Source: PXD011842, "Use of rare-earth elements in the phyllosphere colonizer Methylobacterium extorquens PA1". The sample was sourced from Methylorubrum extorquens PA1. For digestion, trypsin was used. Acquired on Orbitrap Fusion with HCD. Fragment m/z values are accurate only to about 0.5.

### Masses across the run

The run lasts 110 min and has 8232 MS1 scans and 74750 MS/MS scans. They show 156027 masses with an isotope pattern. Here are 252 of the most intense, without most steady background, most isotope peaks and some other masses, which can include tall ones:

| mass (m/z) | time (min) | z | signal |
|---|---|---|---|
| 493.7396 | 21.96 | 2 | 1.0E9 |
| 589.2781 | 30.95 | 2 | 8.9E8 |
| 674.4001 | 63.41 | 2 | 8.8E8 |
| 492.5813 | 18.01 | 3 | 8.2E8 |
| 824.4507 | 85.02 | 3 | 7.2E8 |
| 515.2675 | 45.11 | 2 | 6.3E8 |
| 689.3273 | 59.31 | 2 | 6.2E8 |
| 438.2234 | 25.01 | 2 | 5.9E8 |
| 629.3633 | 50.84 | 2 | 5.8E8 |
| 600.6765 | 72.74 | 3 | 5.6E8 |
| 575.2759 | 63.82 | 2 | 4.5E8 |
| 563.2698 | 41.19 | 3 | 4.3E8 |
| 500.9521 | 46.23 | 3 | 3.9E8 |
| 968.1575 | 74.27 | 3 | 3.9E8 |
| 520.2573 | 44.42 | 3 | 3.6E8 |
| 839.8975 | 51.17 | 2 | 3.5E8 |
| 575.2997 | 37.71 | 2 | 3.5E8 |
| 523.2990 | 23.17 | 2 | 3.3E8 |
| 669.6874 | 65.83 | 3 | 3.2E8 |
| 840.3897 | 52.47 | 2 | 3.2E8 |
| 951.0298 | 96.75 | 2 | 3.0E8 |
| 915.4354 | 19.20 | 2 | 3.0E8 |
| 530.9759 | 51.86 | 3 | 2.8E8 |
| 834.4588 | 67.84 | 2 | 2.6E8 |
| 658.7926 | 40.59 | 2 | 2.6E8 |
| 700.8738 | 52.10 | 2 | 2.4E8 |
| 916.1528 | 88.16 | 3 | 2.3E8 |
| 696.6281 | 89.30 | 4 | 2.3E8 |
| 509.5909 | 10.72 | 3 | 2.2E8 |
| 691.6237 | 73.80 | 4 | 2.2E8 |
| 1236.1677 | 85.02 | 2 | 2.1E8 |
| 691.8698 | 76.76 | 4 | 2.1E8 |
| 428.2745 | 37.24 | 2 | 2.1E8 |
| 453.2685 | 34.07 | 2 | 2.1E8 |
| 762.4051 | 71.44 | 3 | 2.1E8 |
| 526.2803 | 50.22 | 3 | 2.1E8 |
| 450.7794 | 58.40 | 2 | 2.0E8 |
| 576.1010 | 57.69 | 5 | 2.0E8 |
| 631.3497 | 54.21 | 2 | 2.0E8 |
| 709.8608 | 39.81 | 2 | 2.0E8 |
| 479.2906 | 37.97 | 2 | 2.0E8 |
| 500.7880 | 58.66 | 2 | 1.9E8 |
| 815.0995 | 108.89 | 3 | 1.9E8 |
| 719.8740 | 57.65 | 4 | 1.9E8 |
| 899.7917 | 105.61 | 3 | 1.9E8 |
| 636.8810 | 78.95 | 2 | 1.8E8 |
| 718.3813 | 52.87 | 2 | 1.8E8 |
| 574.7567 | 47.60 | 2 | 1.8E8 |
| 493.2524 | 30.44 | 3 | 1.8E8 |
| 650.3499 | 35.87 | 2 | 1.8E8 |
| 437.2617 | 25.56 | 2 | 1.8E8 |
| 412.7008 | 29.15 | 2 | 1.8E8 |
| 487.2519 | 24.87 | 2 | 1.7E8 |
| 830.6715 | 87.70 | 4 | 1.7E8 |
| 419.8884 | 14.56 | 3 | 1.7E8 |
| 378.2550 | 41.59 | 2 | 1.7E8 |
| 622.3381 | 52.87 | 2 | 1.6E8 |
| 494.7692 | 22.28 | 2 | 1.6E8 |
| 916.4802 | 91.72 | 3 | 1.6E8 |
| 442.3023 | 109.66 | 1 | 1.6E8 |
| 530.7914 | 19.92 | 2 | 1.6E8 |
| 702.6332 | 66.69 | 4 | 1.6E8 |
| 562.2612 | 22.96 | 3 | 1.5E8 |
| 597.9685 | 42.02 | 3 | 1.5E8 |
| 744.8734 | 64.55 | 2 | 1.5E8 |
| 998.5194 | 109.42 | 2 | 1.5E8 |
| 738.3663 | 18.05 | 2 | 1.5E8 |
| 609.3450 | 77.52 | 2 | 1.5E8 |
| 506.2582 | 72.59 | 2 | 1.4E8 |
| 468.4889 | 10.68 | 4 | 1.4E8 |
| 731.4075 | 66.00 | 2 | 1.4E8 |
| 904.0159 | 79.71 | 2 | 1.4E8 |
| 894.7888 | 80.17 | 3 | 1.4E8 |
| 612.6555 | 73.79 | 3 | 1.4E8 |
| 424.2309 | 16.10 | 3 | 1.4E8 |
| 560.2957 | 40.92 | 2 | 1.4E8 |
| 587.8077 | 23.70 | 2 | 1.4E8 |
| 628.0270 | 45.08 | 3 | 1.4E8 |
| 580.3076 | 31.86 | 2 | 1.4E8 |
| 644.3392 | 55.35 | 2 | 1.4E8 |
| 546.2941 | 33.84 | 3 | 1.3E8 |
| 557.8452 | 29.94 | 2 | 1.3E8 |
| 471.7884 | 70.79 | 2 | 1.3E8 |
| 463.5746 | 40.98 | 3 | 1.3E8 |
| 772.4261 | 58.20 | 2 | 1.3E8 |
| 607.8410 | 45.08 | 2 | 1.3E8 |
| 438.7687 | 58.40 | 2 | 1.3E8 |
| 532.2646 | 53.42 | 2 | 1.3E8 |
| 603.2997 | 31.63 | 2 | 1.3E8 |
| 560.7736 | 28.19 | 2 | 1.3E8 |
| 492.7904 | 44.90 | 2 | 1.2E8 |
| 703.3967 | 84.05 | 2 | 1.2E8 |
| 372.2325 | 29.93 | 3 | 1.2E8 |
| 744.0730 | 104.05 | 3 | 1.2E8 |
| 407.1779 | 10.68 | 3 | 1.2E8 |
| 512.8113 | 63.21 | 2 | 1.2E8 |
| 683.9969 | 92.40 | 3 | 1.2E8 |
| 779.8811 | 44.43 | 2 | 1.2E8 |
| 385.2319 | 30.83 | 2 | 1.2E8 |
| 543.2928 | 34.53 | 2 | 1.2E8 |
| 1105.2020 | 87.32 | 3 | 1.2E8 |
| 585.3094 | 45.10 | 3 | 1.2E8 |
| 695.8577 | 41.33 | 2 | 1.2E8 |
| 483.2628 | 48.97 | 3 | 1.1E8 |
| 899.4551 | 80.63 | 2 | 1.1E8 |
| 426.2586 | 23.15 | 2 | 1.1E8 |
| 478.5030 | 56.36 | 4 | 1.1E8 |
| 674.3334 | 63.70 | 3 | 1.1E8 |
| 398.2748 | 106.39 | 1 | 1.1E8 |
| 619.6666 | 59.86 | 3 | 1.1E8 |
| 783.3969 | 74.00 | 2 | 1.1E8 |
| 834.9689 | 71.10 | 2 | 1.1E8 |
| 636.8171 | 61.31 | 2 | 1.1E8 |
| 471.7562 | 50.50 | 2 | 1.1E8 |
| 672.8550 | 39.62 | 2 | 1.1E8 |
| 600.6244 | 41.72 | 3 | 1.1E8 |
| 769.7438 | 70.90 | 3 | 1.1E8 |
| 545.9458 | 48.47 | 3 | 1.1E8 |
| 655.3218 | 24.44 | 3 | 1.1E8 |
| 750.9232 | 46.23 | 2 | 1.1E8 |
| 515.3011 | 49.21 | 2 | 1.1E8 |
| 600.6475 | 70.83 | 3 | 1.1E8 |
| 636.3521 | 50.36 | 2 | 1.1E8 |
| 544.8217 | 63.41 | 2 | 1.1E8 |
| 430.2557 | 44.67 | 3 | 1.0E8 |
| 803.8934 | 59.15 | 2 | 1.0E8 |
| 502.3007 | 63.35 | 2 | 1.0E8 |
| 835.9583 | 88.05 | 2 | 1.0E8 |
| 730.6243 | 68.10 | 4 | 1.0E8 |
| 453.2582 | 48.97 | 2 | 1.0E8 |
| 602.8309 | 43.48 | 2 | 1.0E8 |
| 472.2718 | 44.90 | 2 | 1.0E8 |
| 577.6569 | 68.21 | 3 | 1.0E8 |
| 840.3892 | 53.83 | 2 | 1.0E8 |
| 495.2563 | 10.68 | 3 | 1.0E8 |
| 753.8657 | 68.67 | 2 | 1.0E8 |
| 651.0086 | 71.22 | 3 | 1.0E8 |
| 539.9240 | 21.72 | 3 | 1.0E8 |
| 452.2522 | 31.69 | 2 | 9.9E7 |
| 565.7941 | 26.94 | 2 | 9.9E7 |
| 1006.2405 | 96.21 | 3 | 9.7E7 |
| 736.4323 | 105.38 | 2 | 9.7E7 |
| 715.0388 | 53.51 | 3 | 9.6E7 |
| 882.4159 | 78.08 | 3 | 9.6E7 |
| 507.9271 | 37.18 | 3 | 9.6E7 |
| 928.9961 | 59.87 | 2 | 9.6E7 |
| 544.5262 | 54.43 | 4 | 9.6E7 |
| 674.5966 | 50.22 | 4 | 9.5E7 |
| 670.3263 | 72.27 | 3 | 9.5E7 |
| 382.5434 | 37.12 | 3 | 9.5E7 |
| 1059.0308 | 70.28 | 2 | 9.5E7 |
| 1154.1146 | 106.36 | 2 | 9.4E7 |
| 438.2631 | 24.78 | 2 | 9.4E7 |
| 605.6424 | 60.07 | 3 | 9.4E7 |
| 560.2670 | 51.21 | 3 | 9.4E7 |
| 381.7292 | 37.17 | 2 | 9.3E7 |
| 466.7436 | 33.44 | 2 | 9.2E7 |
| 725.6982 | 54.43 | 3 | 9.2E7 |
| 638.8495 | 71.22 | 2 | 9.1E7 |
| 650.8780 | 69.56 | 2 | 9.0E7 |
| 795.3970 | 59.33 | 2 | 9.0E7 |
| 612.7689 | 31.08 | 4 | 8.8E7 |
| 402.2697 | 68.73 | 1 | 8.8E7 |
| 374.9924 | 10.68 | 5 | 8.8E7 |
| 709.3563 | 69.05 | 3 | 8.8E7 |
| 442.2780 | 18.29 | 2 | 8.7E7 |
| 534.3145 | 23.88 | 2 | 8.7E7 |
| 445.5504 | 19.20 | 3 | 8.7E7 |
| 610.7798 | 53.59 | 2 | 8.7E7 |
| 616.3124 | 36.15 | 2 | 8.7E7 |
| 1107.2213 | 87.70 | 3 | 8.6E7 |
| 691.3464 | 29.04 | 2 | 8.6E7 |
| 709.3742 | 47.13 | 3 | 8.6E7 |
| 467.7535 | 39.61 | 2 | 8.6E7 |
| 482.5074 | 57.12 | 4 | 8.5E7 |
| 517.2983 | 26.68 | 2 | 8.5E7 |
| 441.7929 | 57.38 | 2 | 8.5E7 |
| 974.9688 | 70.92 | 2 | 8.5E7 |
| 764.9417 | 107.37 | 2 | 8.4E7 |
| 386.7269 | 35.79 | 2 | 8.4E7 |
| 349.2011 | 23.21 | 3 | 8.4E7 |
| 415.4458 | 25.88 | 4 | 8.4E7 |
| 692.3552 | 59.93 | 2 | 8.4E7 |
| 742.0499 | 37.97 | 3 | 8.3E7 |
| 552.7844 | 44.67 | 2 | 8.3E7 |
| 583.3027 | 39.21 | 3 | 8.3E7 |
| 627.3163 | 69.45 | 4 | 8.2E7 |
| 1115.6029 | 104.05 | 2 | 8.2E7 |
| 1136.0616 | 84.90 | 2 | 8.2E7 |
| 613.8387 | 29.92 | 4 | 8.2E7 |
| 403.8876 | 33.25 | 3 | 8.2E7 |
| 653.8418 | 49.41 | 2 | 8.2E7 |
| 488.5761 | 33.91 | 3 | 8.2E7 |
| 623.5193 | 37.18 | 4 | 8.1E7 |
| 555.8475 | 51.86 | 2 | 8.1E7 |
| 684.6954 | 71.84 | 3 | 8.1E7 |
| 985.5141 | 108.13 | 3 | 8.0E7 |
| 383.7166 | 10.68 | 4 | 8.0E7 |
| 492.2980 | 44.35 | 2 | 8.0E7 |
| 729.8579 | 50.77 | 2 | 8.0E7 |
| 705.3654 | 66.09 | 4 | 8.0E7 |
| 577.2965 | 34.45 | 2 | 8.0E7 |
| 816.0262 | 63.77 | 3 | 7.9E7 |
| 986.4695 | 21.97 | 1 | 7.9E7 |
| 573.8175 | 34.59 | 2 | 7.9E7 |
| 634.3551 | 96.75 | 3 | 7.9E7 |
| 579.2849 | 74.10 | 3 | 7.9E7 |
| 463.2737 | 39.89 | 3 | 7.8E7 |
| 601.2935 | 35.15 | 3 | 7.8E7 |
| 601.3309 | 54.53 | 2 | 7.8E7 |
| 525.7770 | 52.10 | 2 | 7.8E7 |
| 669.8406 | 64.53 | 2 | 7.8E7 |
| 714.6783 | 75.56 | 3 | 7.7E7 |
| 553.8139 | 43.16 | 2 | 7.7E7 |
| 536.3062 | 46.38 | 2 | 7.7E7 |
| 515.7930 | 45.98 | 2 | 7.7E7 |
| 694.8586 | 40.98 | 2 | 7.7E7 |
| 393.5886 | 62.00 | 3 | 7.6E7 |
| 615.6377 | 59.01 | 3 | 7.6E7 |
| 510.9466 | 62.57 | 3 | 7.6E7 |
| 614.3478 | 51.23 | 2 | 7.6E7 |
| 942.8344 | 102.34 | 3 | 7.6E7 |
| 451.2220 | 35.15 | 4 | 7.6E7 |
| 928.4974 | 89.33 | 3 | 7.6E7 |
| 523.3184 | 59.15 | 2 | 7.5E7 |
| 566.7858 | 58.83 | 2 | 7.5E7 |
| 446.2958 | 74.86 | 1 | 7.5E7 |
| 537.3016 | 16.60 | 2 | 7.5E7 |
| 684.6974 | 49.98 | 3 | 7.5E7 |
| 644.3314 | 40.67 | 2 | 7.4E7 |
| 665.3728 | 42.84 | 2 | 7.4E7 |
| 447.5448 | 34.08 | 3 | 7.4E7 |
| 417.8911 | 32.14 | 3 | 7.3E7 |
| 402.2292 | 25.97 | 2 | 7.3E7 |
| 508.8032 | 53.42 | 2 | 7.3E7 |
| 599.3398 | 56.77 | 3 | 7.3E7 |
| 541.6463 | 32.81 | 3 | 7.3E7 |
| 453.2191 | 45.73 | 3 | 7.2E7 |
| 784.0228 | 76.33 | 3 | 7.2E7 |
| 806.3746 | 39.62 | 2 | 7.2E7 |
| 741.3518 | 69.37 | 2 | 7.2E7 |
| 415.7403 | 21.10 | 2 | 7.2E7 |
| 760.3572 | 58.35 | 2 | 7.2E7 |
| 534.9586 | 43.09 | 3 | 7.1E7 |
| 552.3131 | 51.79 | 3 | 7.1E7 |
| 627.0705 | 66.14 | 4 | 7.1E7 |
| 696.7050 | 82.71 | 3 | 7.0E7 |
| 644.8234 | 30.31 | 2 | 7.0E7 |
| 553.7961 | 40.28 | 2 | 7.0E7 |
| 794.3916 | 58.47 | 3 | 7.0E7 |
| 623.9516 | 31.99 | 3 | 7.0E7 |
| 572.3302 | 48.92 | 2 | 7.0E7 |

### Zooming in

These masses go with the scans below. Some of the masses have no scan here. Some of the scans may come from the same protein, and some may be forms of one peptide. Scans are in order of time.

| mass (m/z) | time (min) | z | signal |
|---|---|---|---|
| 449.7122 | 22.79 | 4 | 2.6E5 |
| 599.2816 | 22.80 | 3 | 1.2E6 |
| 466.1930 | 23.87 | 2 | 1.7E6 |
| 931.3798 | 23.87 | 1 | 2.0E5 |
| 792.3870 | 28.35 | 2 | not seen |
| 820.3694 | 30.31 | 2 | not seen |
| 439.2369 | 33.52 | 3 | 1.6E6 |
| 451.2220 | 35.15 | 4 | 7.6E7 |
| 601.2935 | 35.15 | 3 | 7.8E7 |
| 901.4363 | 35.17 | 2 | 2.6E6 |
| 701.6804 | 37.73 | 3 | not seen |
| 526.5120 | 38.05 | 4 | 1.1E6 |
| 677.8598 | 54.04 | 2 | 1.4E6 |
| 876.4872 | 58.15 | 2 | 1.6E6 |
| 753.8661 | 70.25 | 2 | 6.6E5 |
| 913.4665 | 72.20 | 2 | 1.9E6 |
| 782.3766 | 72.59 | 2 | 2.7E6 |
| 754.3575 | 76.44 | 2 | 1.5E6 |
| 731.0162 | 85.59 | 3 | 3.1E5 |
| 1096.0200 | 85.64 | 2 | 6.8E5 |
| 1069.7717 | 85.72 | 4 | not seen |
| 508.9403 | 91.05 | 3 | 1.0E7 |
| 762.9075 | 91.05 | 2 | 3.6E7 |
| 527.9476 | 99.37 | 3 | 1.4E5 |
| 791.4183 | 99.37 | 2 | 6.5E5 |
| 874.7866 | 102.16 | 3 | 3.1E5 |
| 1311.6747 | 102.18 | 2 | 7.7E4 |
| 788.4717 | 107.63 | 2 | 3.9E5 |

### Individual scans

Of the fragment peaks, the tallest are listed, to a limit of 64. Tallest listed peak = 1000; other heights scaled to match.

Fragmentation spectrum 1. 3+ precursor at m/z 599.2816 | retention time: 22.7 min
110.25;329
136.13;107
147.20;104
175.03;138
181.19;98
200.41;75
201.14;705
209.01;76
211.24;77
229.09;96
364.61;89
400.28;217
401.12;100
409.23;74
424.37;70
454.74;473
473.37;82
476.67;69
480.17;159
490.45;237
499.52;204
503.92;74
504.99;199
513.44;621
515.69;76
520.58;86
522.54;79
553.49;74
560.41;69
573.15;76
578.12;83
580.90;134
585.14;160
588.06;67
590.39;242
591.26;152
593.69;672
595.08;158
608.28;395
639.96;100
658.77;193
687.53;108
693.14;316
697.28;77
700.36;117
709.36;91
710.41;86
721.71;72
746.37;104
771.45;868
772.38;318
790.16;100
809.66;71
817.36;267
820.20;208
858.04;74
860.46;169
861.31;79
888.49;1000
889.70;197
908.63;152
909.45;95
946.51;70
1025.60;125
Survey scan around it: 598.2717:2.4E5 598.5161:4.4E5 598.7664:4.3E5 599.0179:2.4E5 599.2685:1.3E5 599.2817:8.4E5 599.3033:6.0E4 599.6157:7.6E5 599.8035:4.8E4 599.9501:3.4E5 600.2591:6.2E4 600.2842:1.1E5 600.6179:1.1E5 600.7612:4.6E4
Annotation:
y1 +R 175.03
y4 +TFG 480.17
y5 +Q 608.28
y6 +Y 771.45
y7 +H 908.63
y7^2+ 454.74
y8^2+ +A 490.45
y15^2+ 820.20
b7 746.37
b8 +A 817.36
b8^2+ 409.23
b9 +A 888.49
b10 +H 1025.60
b10^2+ 513.44
b11^2+ +Y 595.08
b12^2+ +Q 658.77
b13^2+ +T 709.36
y5-H2O 590.39
b8-H2O^2+ 400.28
b13-H2O^2+ 700.36
b4 or b13^3+ 473.37
precursor-H2O^3+ 593.69
H immonium 110.25
Y immonium 136.13
y6 M+1 772.38
y7 M+1 909.45
Possible sequences:
1) RGQMESGAAHYQTFGR (prob. 99%)

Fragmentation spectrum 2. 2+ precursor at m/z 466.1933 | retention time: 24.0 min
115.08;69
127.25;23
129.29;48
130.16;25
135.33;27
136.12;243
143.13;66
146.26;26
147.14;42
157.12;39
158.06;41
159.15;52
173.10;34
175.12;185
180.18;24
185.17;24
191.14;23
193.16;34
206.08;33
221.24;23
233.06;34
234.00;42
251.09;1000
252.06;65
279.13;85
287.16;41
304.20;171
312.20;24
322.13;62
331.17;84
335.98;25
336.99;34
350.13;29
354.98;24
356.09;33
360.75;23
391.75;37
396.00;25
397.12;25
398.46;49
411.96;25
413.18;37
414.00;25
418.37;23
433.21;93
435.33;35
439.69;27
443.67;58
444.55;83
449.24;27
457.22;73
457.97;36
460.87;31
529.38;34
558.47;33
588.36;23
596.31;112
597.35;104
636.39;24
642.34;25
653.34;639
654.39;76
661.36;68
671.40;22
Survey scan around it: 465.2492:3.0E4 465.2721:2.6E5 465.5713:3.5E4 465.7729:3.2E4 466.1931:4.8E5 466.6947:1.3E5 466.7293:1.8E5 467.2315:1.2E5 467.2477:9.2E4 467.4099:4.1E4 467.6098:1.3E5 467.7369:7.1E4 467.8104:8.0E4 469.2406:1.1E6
Annotation:
y1 +R 175.12
y2 +E 304.20
y3 +E 433.21
y4 +Y 596.31
y5 +G 653.34
b2 +DY 279.13
y1-H2O 157.12
y2-NH3 287.16
a2 251.09
Y immonium 136.12
y5 M+1 654.39
Possible sequences:
1) DYGYEER (prob. 99%)

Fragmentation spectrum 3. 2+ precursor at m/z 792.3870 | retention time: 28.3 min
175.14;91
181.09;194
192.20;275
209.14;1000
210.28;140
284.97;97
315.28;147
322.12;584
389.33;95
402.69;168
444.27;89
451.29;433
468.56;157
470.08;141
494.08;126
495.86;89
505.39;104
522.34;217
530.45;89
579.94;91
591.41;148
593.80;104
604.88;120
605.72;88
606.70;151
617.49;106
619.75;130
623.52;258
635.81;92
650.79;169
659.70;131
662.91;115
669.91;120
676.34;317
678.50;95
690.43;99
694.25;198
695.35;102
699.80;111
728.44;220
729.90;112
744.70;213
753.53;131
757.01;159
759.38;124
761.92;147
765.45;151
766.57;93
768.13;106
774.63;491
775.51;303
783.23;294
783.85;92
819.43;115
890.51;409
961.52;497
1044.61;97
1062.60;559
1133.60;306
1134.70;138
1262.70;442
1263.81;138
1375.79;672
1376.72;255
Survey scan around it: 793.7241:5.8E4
Annotation:
y1 +R 175.14
y5 591.41
y6 +V 690.43
y7 +E 819.43
y8 +A 890.51
y9 +A 961.52
y10 +T 1062.60
y11 +A 1133.60
y12 +E 1262.70
y13 +L 1375.79
y14^2+ +H 757.01
b2 +AH 209.14
b3 +L 322.12
b4 +E 451.29
b5 +A 522.34
b6 +T 623.52
b8 +AA 765.45
y10-H2O 1044.61
b7-H2O 676.34
a2 181.09
b8 M+1 766.57
y11 M+1 1134.70
y12 M+1 1263.81
y13 M+1 1376.72
Possible sequences:
1) AHLEATAAEVGTEER (prob. 99%)

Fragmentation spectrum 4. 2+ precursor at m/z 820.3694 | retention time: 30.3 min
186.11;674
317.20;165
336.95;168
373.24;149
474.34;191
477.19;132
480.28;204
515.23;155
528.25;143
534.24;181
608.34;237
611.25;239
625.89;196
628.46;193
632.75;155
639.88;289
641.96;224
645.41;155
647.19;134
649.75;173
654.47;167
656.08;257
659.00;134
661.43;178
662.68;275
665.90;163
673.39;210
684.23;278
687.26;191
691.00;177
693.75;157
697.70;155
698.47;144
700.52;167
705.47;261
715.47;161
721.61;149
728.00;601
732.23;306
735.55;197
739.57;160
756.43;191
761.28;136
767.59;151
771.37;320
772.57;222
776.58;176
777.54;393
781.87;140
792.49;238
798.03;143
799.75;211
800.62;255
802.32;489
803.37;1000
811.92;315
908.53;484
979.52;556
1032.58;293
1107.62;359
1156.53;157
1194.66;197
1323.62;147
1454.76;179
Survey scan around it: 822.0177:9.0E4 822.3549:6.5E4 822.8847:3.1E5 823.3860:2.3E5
Compared with scan 1, the neutral mass is about 156.10 Da lighter. Shared peaks include that scan's y4, y5, y6 and y7. Shifted by that mass: that scan's b8 to 661.43 (b7 here), b9 to 732.23 (b8 here).
Annotation:
y4 480.28
y5 +Q 608.34
y6 +Y 771.37
y7 +H 908.53
y8 +A 979.52
y10 +GA 1107.62
y11 +S 1194.66
y12 +E 1323.62
y13 +M 1454.76
y13^2+ 728.00
b2 +GQ 186.11
b3 +M 317.20
b7 661.43
b8 +A 732.23
b5-H2O 515.23
y9-H2O or b10 1032.58
Possible sequences:
1) GQMESGAAHYQTFGR (prob. 99%)

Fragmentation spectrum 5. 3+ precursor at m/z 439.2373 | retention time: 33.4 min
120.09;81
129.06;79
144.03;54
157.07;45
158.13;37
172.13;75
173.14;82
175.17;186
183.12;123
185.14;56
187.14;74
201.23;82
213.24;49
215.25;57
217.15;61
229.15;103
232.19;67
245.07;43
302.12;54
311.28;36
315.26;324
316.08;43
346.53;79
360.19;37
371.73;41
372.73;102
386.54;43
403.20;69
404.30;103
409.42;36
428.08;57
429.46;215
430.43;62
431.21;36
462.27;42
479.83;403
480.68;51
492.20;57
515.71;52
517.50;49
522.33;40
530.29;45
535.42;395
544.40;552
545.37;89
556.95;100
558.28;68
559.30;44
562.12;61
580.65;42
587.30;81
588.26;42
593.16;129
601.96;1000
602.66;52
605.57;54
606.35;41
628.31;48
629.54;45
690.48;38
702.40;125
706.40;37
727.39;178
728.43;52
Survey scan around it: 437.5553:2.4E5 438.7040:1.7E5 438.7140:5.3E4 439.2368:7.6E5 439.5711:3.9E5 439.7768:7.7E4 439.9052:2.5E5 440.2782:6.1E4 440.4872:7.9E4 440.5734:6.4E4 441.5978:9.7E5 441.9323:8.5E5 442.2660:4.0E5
Annotation:
y1 +R 175.17
y2 +G 232.19
y3 +Q 360.19
y5^2+ +RI 315.26
y6^2+ +D 372.73
y7^2+ +I 429.46
y8^2+ +T 479.83
y9^2+ +E 544.40
y10^2+ +D 601.96
b2 +LD 229.15
y6-NH3 727.39
y9-H2O^2+ 535.42
a2 201.23
y6-NH3 M+1 728.43
Possible sequences:
1) LDETIDRIQGR (prob. 99%)

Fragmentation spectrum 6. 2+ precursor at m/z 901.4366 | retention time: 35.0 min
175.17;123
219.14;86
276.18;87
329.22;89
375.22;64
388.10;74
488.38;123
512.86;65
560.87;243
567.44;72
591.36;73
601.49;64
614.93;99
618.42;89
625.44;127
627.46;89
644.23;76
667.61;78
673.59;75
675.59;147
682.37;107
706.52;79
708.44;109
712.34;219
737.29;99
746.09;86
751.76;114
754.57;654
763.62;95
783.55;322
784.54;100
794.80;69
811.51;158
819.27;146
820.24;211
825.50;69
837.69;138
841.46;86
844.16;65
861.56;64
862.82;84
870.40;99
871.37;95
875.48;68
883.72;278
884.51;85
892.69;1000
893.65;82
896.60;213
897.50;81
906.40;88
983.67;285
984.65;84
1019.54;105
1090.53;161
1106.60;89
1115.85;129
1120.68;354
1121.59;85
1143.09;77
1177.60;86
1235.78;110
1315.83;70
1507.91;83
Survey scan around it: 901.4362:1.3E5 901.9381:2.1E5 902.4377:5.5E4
Annotation:
y1 +R 175.17
y2 +T 276.18
y3 +V 375.22
y4 +L 488.38
y5 +H 625.44
y6 +S 712.34
y7 +A 783.55
y8 +I 896.60
y9 +S 983.67
y10 +H 1120.68
y10^2+ 560.87
y11 +D 1235.78
y11^2+ 618.42
y12^2+ +N 675.59
y14 +GT 1507.91
y14^2+ 754.57
y15^2+ +M 820.24
b5 567.44
b6 +D 682.37
b7 +H 819.27
b8 +S 906.40
b9 +I 1019.54
b10 +A 1090.53
b11 +S 1177.60
precursor-H2O^2+ 892.69
y7 M+1 784.54
y8 M+1 897.50
y9 M+1 984.65
y10 M+1 1121.59
Possible sequences:
1) YMGTNDHSIASHLVTR (prob. 99%)

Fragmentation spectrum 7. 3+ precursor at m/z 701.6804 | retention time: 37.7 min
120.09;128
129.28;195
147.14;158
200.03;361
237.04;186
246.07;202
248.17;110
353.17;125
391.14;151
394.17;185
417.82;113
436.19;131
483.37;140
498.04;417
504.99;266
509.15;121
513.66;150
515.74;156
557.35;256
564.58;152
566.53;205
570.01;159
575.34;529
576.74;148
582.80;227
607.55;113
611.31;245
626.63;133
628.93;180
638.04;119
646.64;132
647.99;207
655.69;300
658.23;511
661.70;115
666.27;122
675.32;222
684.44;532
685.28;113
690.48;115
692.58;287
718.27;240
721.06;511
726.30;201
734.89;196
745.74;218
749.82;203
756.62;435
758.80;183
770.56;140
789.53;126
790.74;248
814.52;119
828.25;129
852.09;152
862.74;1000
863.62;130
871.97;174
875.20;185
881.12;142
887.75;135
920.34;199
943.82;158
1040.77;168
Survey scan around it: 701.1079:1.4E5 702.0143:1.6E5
Annotation:
y4 498.04
y5 +L 611.31
y6 +D 726.30
y13^2+ 721.06
y14^2+ +A 756.62
y16^2+ +PD 862.74
y16^3+ 575.34
b10^2+ 515.74
b11^2+ +P 564.58
b16^2+ 852.09
a2 237.04
Possible sequences:
1) TYDPDAPGGRPLHDLPPER (prob. 99%)

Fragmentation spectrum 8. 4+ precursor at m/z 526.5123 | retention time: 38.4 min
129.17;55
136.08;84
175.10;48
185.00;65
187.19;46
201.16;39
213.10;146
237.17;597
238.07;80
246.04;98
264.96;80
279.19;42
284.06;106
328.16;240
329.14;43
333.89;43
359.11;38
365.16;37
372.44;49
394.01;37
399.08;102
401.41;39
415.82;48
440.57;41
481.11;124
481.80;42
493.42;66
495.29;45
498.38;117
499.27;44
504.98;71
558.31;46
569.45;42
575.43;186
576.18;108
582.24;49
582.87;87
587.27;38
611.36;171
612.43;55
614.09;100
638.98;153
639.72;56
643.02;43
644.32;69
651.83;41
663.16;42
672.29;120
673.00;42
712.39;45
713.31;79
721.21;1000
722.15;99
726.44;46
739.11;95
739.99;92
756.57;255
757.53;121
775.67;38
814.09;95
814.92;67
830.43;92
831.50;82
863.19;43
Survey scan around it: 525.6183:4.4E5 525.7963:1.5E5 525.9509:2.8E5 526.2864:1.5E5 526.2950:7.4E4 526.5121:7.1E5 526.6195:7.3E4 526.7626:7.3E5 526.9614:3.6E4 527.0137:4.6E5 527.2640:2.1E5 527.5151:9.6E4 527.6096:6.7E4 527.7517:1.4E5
The same neutral mass as scan 7, in a different charge state. Shared peaks include scan 7's y4, y5, y6, y13^2+, y14^2+ and y16^3+.
Annotation:
y1 +R 175.10
y3 +PE 401.41
y4 +P 498.38
y5 +L 611.36
y6 +D 726.44
y12^2+ 672.29
y13^2+ +P 721.21
y14^2+ +A 756.57
y15^2+ +D 814.09
y16^3+ +P 575.43
b2 +TY 264.96
b6 663.16
a2 237.17
y13^3+ or y4-NH3 481.11
Y immonium 136.08
y4 M+1 499.27
y5 M+1 612.43
Possible sequences:
1) TYDPDAPGGRPLHDLPPER (prob. 99%)

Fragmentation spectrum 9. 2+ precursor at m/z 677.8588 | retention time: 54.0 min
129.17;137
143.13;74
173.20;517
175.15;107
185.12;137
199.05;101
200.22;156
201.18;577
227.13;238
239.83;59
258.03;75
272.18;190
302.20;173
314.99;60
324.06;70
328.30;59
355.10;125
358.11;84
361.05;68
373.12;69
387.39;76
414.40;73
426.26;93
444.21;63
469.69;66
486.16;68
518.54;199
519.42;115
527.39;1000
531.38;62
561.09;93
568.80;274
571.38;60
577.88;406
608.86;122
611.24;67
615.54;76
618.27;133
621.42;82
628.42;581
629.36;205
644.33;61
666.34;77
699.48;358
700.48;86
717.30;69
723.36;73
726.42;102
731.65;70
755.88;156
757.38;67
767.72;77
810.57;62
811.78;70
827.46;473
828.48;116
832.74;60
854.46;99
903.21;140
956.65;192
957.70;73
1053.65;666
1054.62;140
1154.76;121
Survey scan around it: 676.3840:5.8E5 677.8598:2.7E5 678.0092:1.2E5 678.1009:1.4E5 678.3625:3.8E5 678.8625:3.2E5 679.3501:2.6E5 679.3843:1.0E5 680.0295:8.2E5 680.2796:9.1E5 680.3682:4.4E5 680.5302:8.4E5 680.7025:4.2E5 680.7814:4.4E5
Annotation:
y1 +R 175.15
y4 +GLW 531.38
y5 +P 628.42
y6 +A 699.48
y7 +Q 827.46
y7^2+ 414.40
y8 +E 956.65
y9 +P 1053.65
y9^2+ 527.39
y10 +T 1154.76
y10^2+ 577.88
b2 +TV 201.18
b3 +T 302.20
y7-NH3 810.57
y9-H2O^2+ 518.54
a2 173.20
y5 M+1 629.36
y6 M+1 700.48
y7 M+1 828.48
y8 M+1 957.70
y9 M+1 1054.62
Possible sequences:
1) TVTPEQAPGLWR (prob. 99%)

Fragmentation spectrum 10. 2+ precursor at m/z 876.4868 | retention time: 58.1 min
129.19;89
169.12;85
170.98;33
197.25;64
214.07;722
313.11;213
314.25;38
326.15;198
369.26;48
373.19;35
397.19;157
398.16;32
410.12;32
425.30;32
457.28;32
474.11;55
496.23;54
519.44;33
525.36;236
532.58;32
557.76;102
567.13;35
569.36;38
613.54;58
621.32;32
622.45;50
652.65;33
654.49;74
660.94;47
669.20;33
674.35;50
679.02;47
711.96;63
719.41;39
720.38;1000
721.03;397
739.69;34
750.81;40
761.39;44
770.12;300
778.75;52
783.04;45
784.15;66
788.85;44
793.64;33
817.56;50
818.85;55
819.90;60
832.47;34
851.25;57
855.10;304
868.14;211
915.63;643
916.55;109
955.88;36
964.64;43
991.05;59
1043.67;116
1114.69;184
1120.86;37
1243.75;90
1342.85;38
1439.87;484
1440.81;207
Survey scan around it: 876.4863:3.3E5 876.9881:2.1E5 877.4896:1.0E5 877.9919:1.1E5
Annotation:
y5 519.44
y7 +TV 719.41
y9 +PV 915.63
y10 +K 1043.67
y11 +A 1114.69
y11^2+ 557.76
y12 +E 1243.75
y12^2+ 622.45
y13 +V 1342.85
y14 +P 1439.87
y14^2+ 720.38
y15^2+ +V 770.12
b2 +(carb)-AV 214.07
b3 +V 313.11
y14 M+1 1440.81
Possible sequences:
1) (carb)-AVVPVEAKPVTVTGADR (prob. 85%)

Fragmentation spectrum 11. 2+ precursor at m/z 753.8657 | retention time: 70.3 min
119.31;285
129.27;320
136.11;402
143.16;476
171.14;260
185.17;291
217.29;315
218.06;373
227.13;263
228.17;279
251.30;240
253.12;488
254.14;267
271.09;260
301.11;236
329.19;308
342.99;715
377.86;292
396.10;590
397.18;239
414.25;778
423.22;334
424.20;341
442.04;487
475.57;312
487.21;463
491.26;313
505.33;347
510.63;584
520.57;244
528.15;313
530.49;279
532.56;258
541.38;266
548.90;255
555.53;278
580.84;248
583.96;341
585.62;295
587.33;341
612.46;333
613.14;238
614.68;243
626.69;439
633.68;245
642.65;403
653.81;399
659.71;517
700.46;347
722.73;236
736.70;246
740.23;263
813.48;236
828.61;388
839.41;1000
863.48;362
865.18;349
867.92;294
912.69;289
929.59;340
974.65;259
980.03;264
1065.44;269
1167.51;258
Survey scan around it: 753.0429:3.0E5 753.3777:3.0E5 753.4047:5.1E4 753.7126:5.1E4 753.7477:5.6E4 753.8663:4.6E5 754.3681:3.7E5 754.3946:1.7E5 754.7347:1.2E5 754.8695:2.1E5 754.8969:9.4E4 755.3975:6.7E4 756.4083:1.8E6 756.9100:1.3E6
Annotation:
y2 +YA 253.12
y4 +HD 505.33
y9 1065.44
b3 +LDN 342.99
b4 +V 442.04
b5 +L 555.53
b4-H2O 424.20
y7 or b8 839.41
Y immonium 136.11
Possible sequences:
1) LDNVLLGNYHDYA (prob. 99%)

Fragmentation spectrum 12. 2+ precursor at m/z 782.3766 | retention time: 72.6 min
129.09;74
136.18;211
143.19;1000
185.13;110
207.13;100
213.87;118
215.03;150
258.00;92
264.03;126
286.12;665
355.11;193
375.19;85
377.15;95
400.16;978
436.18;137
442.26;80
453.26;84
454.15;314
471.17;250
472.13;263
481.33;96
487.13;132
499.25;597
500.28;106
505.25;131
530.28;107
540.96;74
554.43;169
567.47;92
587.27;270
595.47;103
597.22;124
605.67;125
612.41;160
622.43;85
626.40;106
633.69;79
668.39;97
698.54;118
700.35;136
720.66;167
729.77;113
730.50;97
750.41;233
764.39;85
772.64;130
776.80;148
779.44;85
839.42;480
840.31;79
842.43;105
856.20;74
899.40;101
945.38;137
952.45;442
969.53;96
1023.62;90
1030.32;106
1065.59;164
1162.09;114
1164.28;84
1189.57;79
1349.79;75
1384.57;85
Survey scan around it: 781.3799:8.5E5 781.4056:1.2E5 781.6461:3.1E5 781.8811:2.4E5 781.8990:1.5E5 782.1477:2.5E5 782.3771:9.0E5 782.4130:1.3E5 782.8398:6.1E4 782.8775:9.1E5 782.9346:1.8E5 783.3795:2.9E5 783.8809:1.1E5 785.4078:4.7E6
Relative to scan 11, this peptide measures about 57.02 Da heavier. Shared peaks include scan 11's y4 and y9. Shifted by that mass: that scan's b3 to 400.16, b4 to 499.25, b5 to 612.41.
Annotation:
y4 505.25
y5 +Y 668.39
y7 +GN 839.42
y8 +L 952.45
y9 +L 1065.59
b2 +(cam)-LD 286.12
b3 +N 400.16
b4 +V 499.25
b5 +L 612.41
b4-H2O 481.33
b5-NH3 595.47
a1 143.19
b7-H2O or y6-H2O 764.39
Y immonium 136.18
b4 M+1 500.28
y7 M+1 840.31
Possible sequences:
1) (cam)-LDNVLLGNYHDYA (prob. 75%)

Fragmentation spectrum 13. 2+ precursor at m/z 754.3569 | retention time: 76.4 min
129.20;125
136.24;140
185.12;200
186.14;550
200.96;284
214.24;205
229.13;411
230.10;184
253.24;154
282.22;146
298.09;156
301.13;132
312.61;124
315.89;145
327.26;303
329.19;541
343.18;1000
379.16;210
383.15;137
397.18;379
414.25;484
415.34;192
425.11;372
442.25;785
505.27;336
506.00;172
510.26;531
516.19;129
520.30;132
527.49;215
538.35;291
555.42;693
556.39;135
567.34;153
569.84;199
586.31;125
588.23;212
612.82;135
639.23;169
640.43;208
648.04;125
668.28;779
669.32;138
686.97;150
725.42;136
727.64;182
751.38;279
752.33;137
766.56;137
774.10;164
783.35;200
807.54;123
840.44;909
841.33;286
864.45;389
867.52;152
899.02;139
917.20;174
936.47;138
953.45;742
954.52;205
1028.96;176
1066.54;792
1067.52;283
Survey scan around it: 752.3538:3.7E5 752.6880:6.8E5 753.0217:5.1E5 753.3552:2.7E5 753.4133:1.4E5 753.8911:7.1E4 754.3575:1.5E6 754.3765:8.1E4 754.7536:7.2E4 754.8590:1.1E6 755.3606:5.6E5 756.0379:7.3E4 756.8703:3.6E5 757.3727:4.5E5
Compared with scan 11, the neutral mass is about 0.98 Da heavier. Recurring here: scan 11's b3, b4, b5, y2 and y4.
Annotation:
y2 +YA 253.24
y4 +HD 505.27
y5 +Y 668.28
y6 +N(deam) 783.35
y8 +LG 953.45
y9 +L 1066.54
b2 +LD 229.13
b3 +N 343.18
b4 +V 442.25
b5 +L 555.42
b7 +LG 725.42
b5-NH3 538.35
a4 414.25
y11^2+ or a6 640.43
b8 or y7 840.44
Y immonium 136.24
b5 M+1 556.39
y5 M+1 669.32
y8 M+1 954.52
y9 M+1 1067.52
Possible sequences:
1) LDNVLLGN(deam)YHDYA (prob. 90%)

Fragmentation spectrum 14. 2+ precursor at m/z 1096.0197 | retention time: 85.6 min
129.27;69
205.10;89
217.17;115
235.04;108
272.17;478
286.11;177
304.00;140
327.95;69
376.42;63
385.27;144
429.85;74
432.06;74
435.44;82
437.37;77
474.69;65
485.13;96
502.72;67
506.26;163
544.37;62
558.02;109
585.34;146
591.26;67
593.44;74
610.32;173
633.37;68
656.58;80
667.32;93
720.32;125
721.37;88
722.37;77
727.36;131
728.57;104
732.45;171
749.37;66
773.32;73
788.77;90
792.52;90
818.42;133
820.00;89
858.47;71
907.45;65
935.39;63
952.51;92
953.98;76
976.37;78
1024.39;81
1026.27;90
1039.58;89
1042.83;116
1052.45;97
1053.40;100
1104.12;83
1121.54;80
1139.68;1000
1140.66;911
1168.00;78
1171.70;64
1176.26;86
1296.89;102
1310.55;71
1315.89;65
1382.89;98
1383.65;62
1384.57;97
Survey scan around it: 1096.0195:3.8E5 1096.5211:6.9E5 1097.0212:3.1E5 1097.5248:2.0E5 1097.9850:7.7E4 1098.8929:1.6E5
Annotation:
y2 +PR 272.17
y3 +L 385.27
y5 +EA 585.34
y6 +A 656.58
y7 +A 727.36
y10 +PWE 1139.68
y13 +SGV 1382.89
b2 +SE 217.17
b3 +S 304.00
b6 +FTD 667.32
b11 1052.45
b3-H2O 286.11
b7-H2O 720.32
b10-H2O 935.39
y9-H2O or a11 1024.39
y10-H2O or a12 1121.54
y10 M+1 1140.66
Possible sequences:
1) SESFTDAASGVPWEAAEALPR (prob. 99%)

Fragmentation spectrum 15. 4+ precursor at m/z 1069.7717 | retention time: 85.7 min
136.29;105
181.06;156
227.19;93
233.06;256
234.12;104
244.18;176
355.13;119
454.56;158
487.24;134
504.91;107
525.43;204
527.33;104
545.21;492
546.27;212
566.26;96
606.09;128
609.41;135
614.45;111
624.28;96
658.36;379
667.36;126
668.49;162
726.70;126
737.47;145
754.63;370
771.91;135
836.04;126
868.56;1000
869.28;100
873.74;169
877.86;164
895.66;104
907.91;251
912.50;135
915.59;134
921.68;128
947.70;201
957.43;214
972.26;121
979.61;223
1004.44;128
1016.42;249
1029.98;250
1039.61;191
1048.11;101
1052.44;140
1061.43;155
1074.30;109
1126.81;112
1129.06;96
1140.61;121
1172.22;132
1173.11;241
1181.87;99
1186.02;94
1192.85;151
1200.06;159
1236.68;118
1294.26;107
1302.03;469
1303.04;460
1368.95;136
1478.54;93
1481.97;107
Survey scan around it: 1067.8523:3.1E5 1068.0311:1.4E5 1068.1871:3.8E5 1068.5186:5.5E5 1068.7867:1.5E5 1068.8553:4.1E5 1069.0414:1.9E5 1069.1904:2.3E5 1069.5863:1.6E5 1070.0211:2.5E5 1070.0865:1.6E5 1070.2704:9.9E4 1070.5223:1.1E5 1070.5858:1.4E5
Annotation: no assignments
Possible sequences: no peptide assigned

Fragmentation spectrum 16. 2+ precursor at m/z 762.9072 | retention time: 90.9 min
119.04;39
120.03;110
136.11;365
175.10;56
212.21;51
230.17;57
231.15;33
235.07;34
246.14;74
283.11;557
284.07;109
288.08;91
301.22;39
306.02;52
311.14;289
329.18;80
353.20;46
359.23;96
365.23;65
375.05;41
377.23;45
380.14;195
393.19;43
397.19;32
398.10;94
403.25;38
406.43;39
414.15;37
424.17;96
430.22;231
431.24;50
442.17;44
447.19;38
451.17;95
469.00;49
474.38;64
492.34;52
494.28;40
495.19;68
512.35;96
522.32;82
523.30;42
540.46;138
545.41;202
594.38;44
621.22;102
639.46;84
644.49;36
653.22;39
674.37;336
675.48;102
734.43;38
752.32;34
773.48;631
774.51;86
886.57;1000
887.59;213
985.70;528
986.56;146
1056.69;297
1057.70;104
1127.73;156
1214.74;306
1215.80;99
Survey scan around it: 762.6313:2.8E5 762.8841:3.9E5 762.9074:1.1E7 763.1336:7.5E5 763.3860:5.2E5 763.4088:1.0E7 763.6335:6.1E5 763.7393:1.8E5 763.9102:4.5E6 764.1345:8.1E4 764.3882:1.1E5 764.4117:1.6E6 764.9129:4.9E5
Annotation:
y1 +R 175.10
y2 +A 246.14
y3 +I 359.23
y4 +A 430.22
y5 +D 545.41
y6 +E 674.37
y7 +V 773.48
y8 +L 886.57
y9 +V 985.70
y10 +A 1056.69
y11 +A 1127.73
y12 +S 1214.74
b2 +YF 311.14
b3 +S 398.10
b5 +AA 540.46
b6 +V 639.46
b7 +L 752.32
b3-H2O 380.14
b4-H2O 451.17
b5-H2O 522.32
b6-H2O 621.22
b7-H2O 734.43
a2 283.11
a5 512.35
F immonium 120.03
y4 M+1 431.24
y6 M+1 675.48
y7 M+1 774.51
y8 M+1 887.59
y9 M+1 986.56
y10 M+1 1057.70
y12 M+1 1215.80
Possible sequences:
1) YFSAAVLVEDAIAR (prob. 99%)

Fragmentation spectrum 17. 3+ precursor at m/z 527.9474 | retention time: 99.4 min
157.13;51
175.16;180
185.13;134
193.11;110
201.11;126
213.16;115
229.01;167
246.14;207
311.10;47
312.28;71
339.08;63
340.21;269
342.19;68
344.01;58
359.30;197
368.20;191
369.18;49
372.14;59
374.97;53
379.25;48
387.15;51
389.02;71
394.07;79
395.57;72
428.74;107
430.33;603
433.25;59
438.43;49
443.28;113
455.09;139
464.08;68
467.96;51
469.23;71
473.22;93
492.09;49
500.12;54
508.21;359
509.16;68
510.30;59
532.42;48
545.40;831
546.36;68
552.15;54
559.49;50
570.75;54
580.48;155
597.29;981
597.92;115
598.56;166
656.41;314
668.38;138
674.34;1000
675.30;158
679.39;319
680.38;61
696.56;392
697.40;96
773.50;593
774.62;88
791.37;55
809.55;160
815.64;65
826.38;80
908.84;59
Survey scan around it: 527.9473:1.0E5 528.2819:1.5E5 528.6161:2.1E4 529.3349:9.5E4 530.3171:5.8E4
Relative to scan 16, this peptide measures about 57.02 Da heavier. Shared peaks include scan 16's y1, y2, y3, y4, y5, y6 and y7. Moved by the same mass: scan 16's b2 to 368.20, b5 to 597.29, b7 to 809.55.
Annotation:
y1 +R 175.16
y2 +A 246.14
y3 +I 359.30
y4 +A 430.33
y5 +D 545.40
y6 +E 674.34
y7 +V 773.50
b2 +(cam)-YF 368.20
b5 +SAA 597.29
b7 +VL 809.55
y1-H2O 157.13
y6-H2O 656.41
b4-H2O 508.21
a1 193.11
a2 340.21
a6 668.38
b8^2+ or b3 455.09
b2 M+1 369.18
b4-H2O M+1 509.16
y5 M+1 546.36
y6 M+1 675.30
y7 M+1 774.62
Possible sequences:
1) (cam)-YFSAAVLVEDAIAR (prob. 75%)

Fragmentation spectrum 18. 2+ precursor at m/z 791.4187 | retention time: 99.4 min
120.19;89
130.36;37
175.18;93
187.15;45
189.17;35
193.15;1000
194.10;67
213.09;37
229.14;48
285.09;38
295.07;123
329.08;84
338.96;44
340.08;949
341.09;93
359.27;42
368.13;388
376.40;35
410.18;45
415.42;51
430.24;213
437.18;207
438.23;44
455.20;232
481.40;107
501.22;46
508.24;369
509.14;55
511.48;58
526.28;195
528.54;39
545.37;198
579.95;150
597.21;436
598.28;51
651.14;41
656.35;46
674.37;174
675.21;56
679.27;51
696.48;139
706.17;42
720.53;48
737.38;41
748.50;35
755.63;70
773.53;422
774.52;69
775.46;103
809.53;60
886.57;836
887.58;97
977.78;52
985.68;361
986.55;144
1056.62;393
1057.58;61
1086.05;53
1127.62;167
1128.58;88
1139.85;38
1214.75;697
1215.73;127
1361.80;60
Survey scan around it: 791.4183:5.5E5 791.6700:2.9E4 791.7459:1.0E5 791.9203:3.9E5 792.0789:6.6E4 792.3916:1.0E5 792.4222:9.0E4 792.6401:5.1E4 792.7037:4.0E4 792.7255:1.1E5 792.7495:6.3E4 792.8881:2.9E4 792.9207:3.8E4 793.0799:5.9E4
Relative to scan 16, the neutral mass is about 57.02 Da heavier. The peaks in common include that scan's y5, y6, y7, y8, y9, y10, y11 and y12. Shifted by that mass: that scan's b2 to 368.13, b3 to 455.20, b5 to 597.21, b6 to 696.48, b7 to 809.53.
Annotation:
y1 +R 175.18
y3 +IA 359.27
y4 +A 430.24
y5 +D 545.37
y6 +E 674.37
y7 +V 773.53
y8 +L 886.57
y9 +V 985.68
y10 +A 1056.62
y11 +A 1127.62
y12 +S 1214.75
y13 +F 1361.80
b2 +(cam)-YF 368.13
b3 +S 455.20
b4 +A 526.28
b5 +A 597.21
b6 +V 696.48
b7 +L 809.53
y2-NH3 229.14
y6-H2O 656.35
y7-H2O 755.63
b3-H2O 437.18
b4-H2O 508.24
a1 193.15
a2 340.08
F immonium 120.19
b3-H2O M+1 438.23
b4-H2O M+1 509.14
b5 M+1 598.28
y6 M+1 675.21
y7 M+1 774.52
y8 M+1 887.58
y9 M+1 986.55
y10 M+1 1057.58
y11 M+1 1128.58
y12 M+1 1215.73
Possible sequences:
1) (cam)-YFSAAVLVEDAIAR (prob. 85%)

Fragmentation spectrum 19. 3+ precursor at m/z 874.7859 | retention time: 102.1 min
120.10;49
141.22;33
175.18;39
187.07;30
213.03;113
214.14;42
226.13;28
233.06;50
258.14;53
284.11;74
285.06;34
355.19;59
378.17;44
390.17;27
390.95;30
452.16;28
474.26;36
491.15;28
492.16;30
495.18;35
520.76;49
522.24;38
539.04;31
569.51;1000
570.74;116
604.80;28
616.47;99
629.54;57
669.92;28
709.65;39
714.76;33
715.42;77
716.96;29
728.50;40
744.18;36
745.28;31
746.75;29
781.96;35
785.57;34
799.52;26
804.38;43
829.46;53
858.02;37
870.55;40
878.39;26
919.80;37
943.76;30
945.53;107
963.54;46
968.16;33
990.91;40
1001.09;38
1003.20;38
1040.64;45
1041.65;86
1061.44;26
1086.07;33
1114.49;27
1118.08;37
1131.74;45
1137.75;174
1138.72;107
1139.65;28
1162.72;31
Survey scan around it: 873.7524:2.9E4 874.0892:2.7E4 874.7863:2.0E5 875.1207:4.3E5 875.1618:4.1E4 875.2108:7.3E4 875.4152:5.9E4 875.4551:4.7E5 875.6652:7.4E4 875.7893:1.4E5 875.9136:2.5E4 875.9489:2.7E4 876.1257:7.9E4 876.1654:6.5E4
Annotation:
y1 +R 175.18
y4 +ALD 474.26
y6 +AA 616.47
y10 1040.64
y11 +P 1137.75
y11^2+ 569.51
y16^2+ 781.96
b3 +IFE 390.17
b9 945.53
b11 +DA 1131.74
b7-H2O 785.57
F immonium 120.10
y11 M+1 1138.72
Possible sequences:
1) IFETLQAAADAPDAAPPDLVAAALDR (prob. 99%)

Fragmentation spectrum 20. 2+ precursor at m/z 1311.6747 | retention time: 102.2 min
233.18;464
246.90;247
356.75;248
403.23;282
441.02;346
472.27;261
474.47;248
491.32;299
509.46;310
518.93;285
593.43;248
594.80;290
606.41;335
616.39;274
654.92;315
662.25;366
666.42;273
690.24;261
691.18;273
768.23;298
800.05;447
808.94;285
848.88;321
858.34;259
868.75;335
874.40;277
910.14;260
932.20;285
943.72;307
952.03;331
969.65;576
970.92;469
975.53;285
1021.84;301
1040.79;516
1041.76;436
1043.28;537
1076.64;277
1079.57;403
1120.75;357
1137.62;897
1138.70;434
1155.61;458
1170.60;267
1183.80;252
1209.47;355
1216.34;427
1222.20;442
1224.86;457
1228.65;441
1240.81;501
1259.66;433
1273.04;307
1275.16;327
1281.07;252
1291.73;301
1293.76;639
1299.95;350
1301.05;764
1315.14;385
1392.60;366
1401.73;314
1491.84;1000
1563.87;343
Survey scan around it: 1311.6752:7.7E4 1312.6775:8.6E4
The same neutral mass as scan 19, in a different charge state and at about the same time. Recurring here: scan 19's y4, y6, y10 and y11.
Annotation:
y3 +LDR 403.23
y4 +A 474.47
y6 +AA 616.39
y9 +DLV 943.72
y10 +P 1040.79
y11 +P 1137.62
y15 1491.84
b4 491.32
b8 874.40
b12 1228.65
a2 233.18
y11 M+1 1138.70
Possible sequences:
1) IFETLQAAADAPDAAPPDLVAAALDR (prob. 90%)

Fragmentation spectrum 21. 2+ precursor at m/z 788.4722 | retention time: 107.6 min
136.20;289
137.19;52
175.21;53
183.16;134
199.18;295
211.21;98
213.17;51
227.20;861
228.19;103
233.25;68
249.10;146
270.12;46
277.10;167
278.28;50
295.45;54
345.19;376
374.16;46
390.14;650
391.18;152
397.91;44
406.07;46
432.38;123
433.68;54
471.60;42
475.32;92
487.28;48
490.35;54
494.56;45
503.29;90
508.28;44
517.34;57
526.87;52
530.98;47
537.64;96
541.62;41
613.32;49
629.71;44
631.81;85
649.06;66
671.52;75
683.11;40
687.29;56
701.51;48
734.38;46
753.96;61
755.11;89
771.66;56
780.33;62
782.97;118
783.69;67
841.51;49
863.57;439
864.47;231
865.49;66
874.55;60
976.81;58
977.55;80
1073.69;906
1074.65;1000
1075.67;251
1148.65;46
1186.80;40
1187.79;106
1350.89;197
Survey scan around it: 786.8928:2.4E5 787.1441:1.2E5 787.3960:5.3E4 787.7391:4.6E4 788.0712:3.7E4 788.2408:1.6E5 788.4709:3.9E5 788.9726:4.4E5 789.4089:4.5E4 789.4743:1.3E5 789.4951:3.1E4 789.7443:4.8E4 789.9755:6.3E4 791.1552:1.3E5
Annotation:
y1 +R 175.21
y4 +ALM 490.35
y7 +PYL 863.57
y7^2+ 432.38
y9 +PL 1073.69
y9^2+ 537.64
y10 +L 1186.80
b2 +IL 227.20
b3 +Y 390.14
b4 +L 503.29
a2 199.18
a4 475.32
Y immonium 136.20
b3 M+1 391.18
y7 M+1 864.47
Possible sequences:
1) ILYLPLPYLALMR (prob. 99%)

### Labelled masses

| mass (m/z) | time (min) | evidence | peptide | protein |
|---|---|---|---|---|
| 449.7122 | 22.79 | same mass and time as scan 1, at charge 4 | RGQMESGAAHYQTFGR | Uncharacterized protein (A0AAX3WGP2) |
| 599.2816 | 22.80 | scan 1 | RGQMESGAAHYQTFGR | Uncharacterized protein (A0AAX3WGP2) |
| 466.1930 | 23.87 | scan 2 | DYGYEER | Uncharacterized protein (A0AAX3WGP2) |
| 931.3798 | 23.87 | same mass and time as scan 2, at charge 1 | DYGYEER | Uncharacterized protein (A0AAX3WGP2) |
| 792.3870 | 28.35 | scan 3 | AHLEATAAEVGTEER | M48 family metalloprotease (A0AAX3WM41) |
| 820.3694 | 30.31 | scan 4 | GQMESGAAHYQTFGR | Uncharacterized protein (A0AAX3WGP2) |
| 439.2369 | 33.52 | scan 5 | LDETIDRIQGR | DUF3618 domain-containing protein (A0A1S1PBI9) |
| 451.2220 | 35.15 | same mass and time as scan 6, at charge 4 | YMGTNDHSIASHLVTR | eshA |
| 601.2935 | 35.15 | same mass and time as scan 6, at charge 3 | YMGTNDHSIASHLVTR | eshA |
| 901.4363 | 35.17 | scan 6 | YMGTNDHSIASHLVTR | eshA |
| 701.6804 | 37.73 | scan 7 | TYDPDAPGGRPLHDLPPER | DUF3618 domain-containing protein (A0A1S1PBI9) |
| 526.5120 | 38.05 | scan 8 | TYDPDAPGGRPLHDLPPER | DUF3618 domain-containing protein (A0A1S1PBI9) |
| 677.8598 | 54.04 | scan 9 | TVTPEQAPGLWR | M48 family metalloprotease (A0AAX3WM41) |
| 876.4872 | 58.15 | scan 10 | (carb)-AVVPVEAKPVTVTGADR | DUF3618 domain-containing protein (A0A1S1PBI9) |
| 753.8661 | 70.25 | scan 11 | LDNVLLGNYHDYA | eshA |
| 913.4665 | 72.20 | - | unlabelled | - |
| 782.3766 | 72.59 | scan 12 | (cam)-LDNVLLGNYHDYA (uncertain) | eshA, if the peptide is right |
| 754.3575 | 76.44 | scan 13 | LDNVLLGN(deam)YHDYA | eshA |
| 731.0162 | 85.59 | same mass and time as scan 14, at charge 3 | SESFTDAASGVPWEAAEALPR | metW |
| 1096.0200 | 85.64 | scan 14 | SESFTDAASGVPWEAAEALPR | metW |
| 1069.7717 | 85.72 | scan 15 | unlabelled | - |
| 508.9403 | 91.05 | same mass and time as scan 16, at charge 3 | YFSAAVLVEDAIAR | eshA |
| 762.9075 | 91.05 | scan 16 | YFSAAVLVEDAIAR | eshA |
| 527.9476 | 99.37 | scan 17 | (cam)-YFSAAVLVEDAIAR (uncertain) | eshA, if the peptide is right |
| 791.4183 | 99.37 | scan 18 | (cam)-YFSAAVLVEDAIAR | eshA |
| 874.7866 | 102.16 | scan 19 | IFETLQAAADAPDAAPPDLVAAALDR | M48 family metalloprotease (A0AAX3WM41) |
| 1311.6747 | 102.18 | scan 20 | IFETLQAAADAPDAAPPDLVAAALDR | M48 family metalloprotease (A0AAX3WM41) |
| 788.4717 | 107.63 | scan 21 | ILYLPLPYLALMR | M48 family metalloprotease (A0AAX3WM41) |

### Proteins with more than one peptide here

- Scans 1, 2 and 4: 3 peptides of Uncharacterized protein (KEC54_26365, A0AAX3WGP2, Methylorubrum extorquens). These scans cover residues 30-36 and 84-99 of its 107 residues.
- Scans 3, 9, 19, 20 and 21: 4 peptides of M48 family metalloprotease (KEC54_07755, A0AAX3WM41, Methylorubrum extorquens). These scans cover residues 216-227, 272-284, 391-416 and 505-519 of its 705 residues.
- Scans 5, 7, 8 and 10: 3 peptides of DUF3618 domain-containing protein (BK022_06145, A0A1S1PBI9, Methylorubrum extorquens). These scans cover residues 19-29 and 91-126 of its 128 residues.
- Scans 6, 11, 13, 16 and 18: 3 peptides of Cyclic nucleotide-binding domain-containing protein (eshA, A0A1P8QJB3, Methylorubrum extorquens). These scans cover residues 421-463 of its 463 residues. Scans 12 and 17 may belong here too.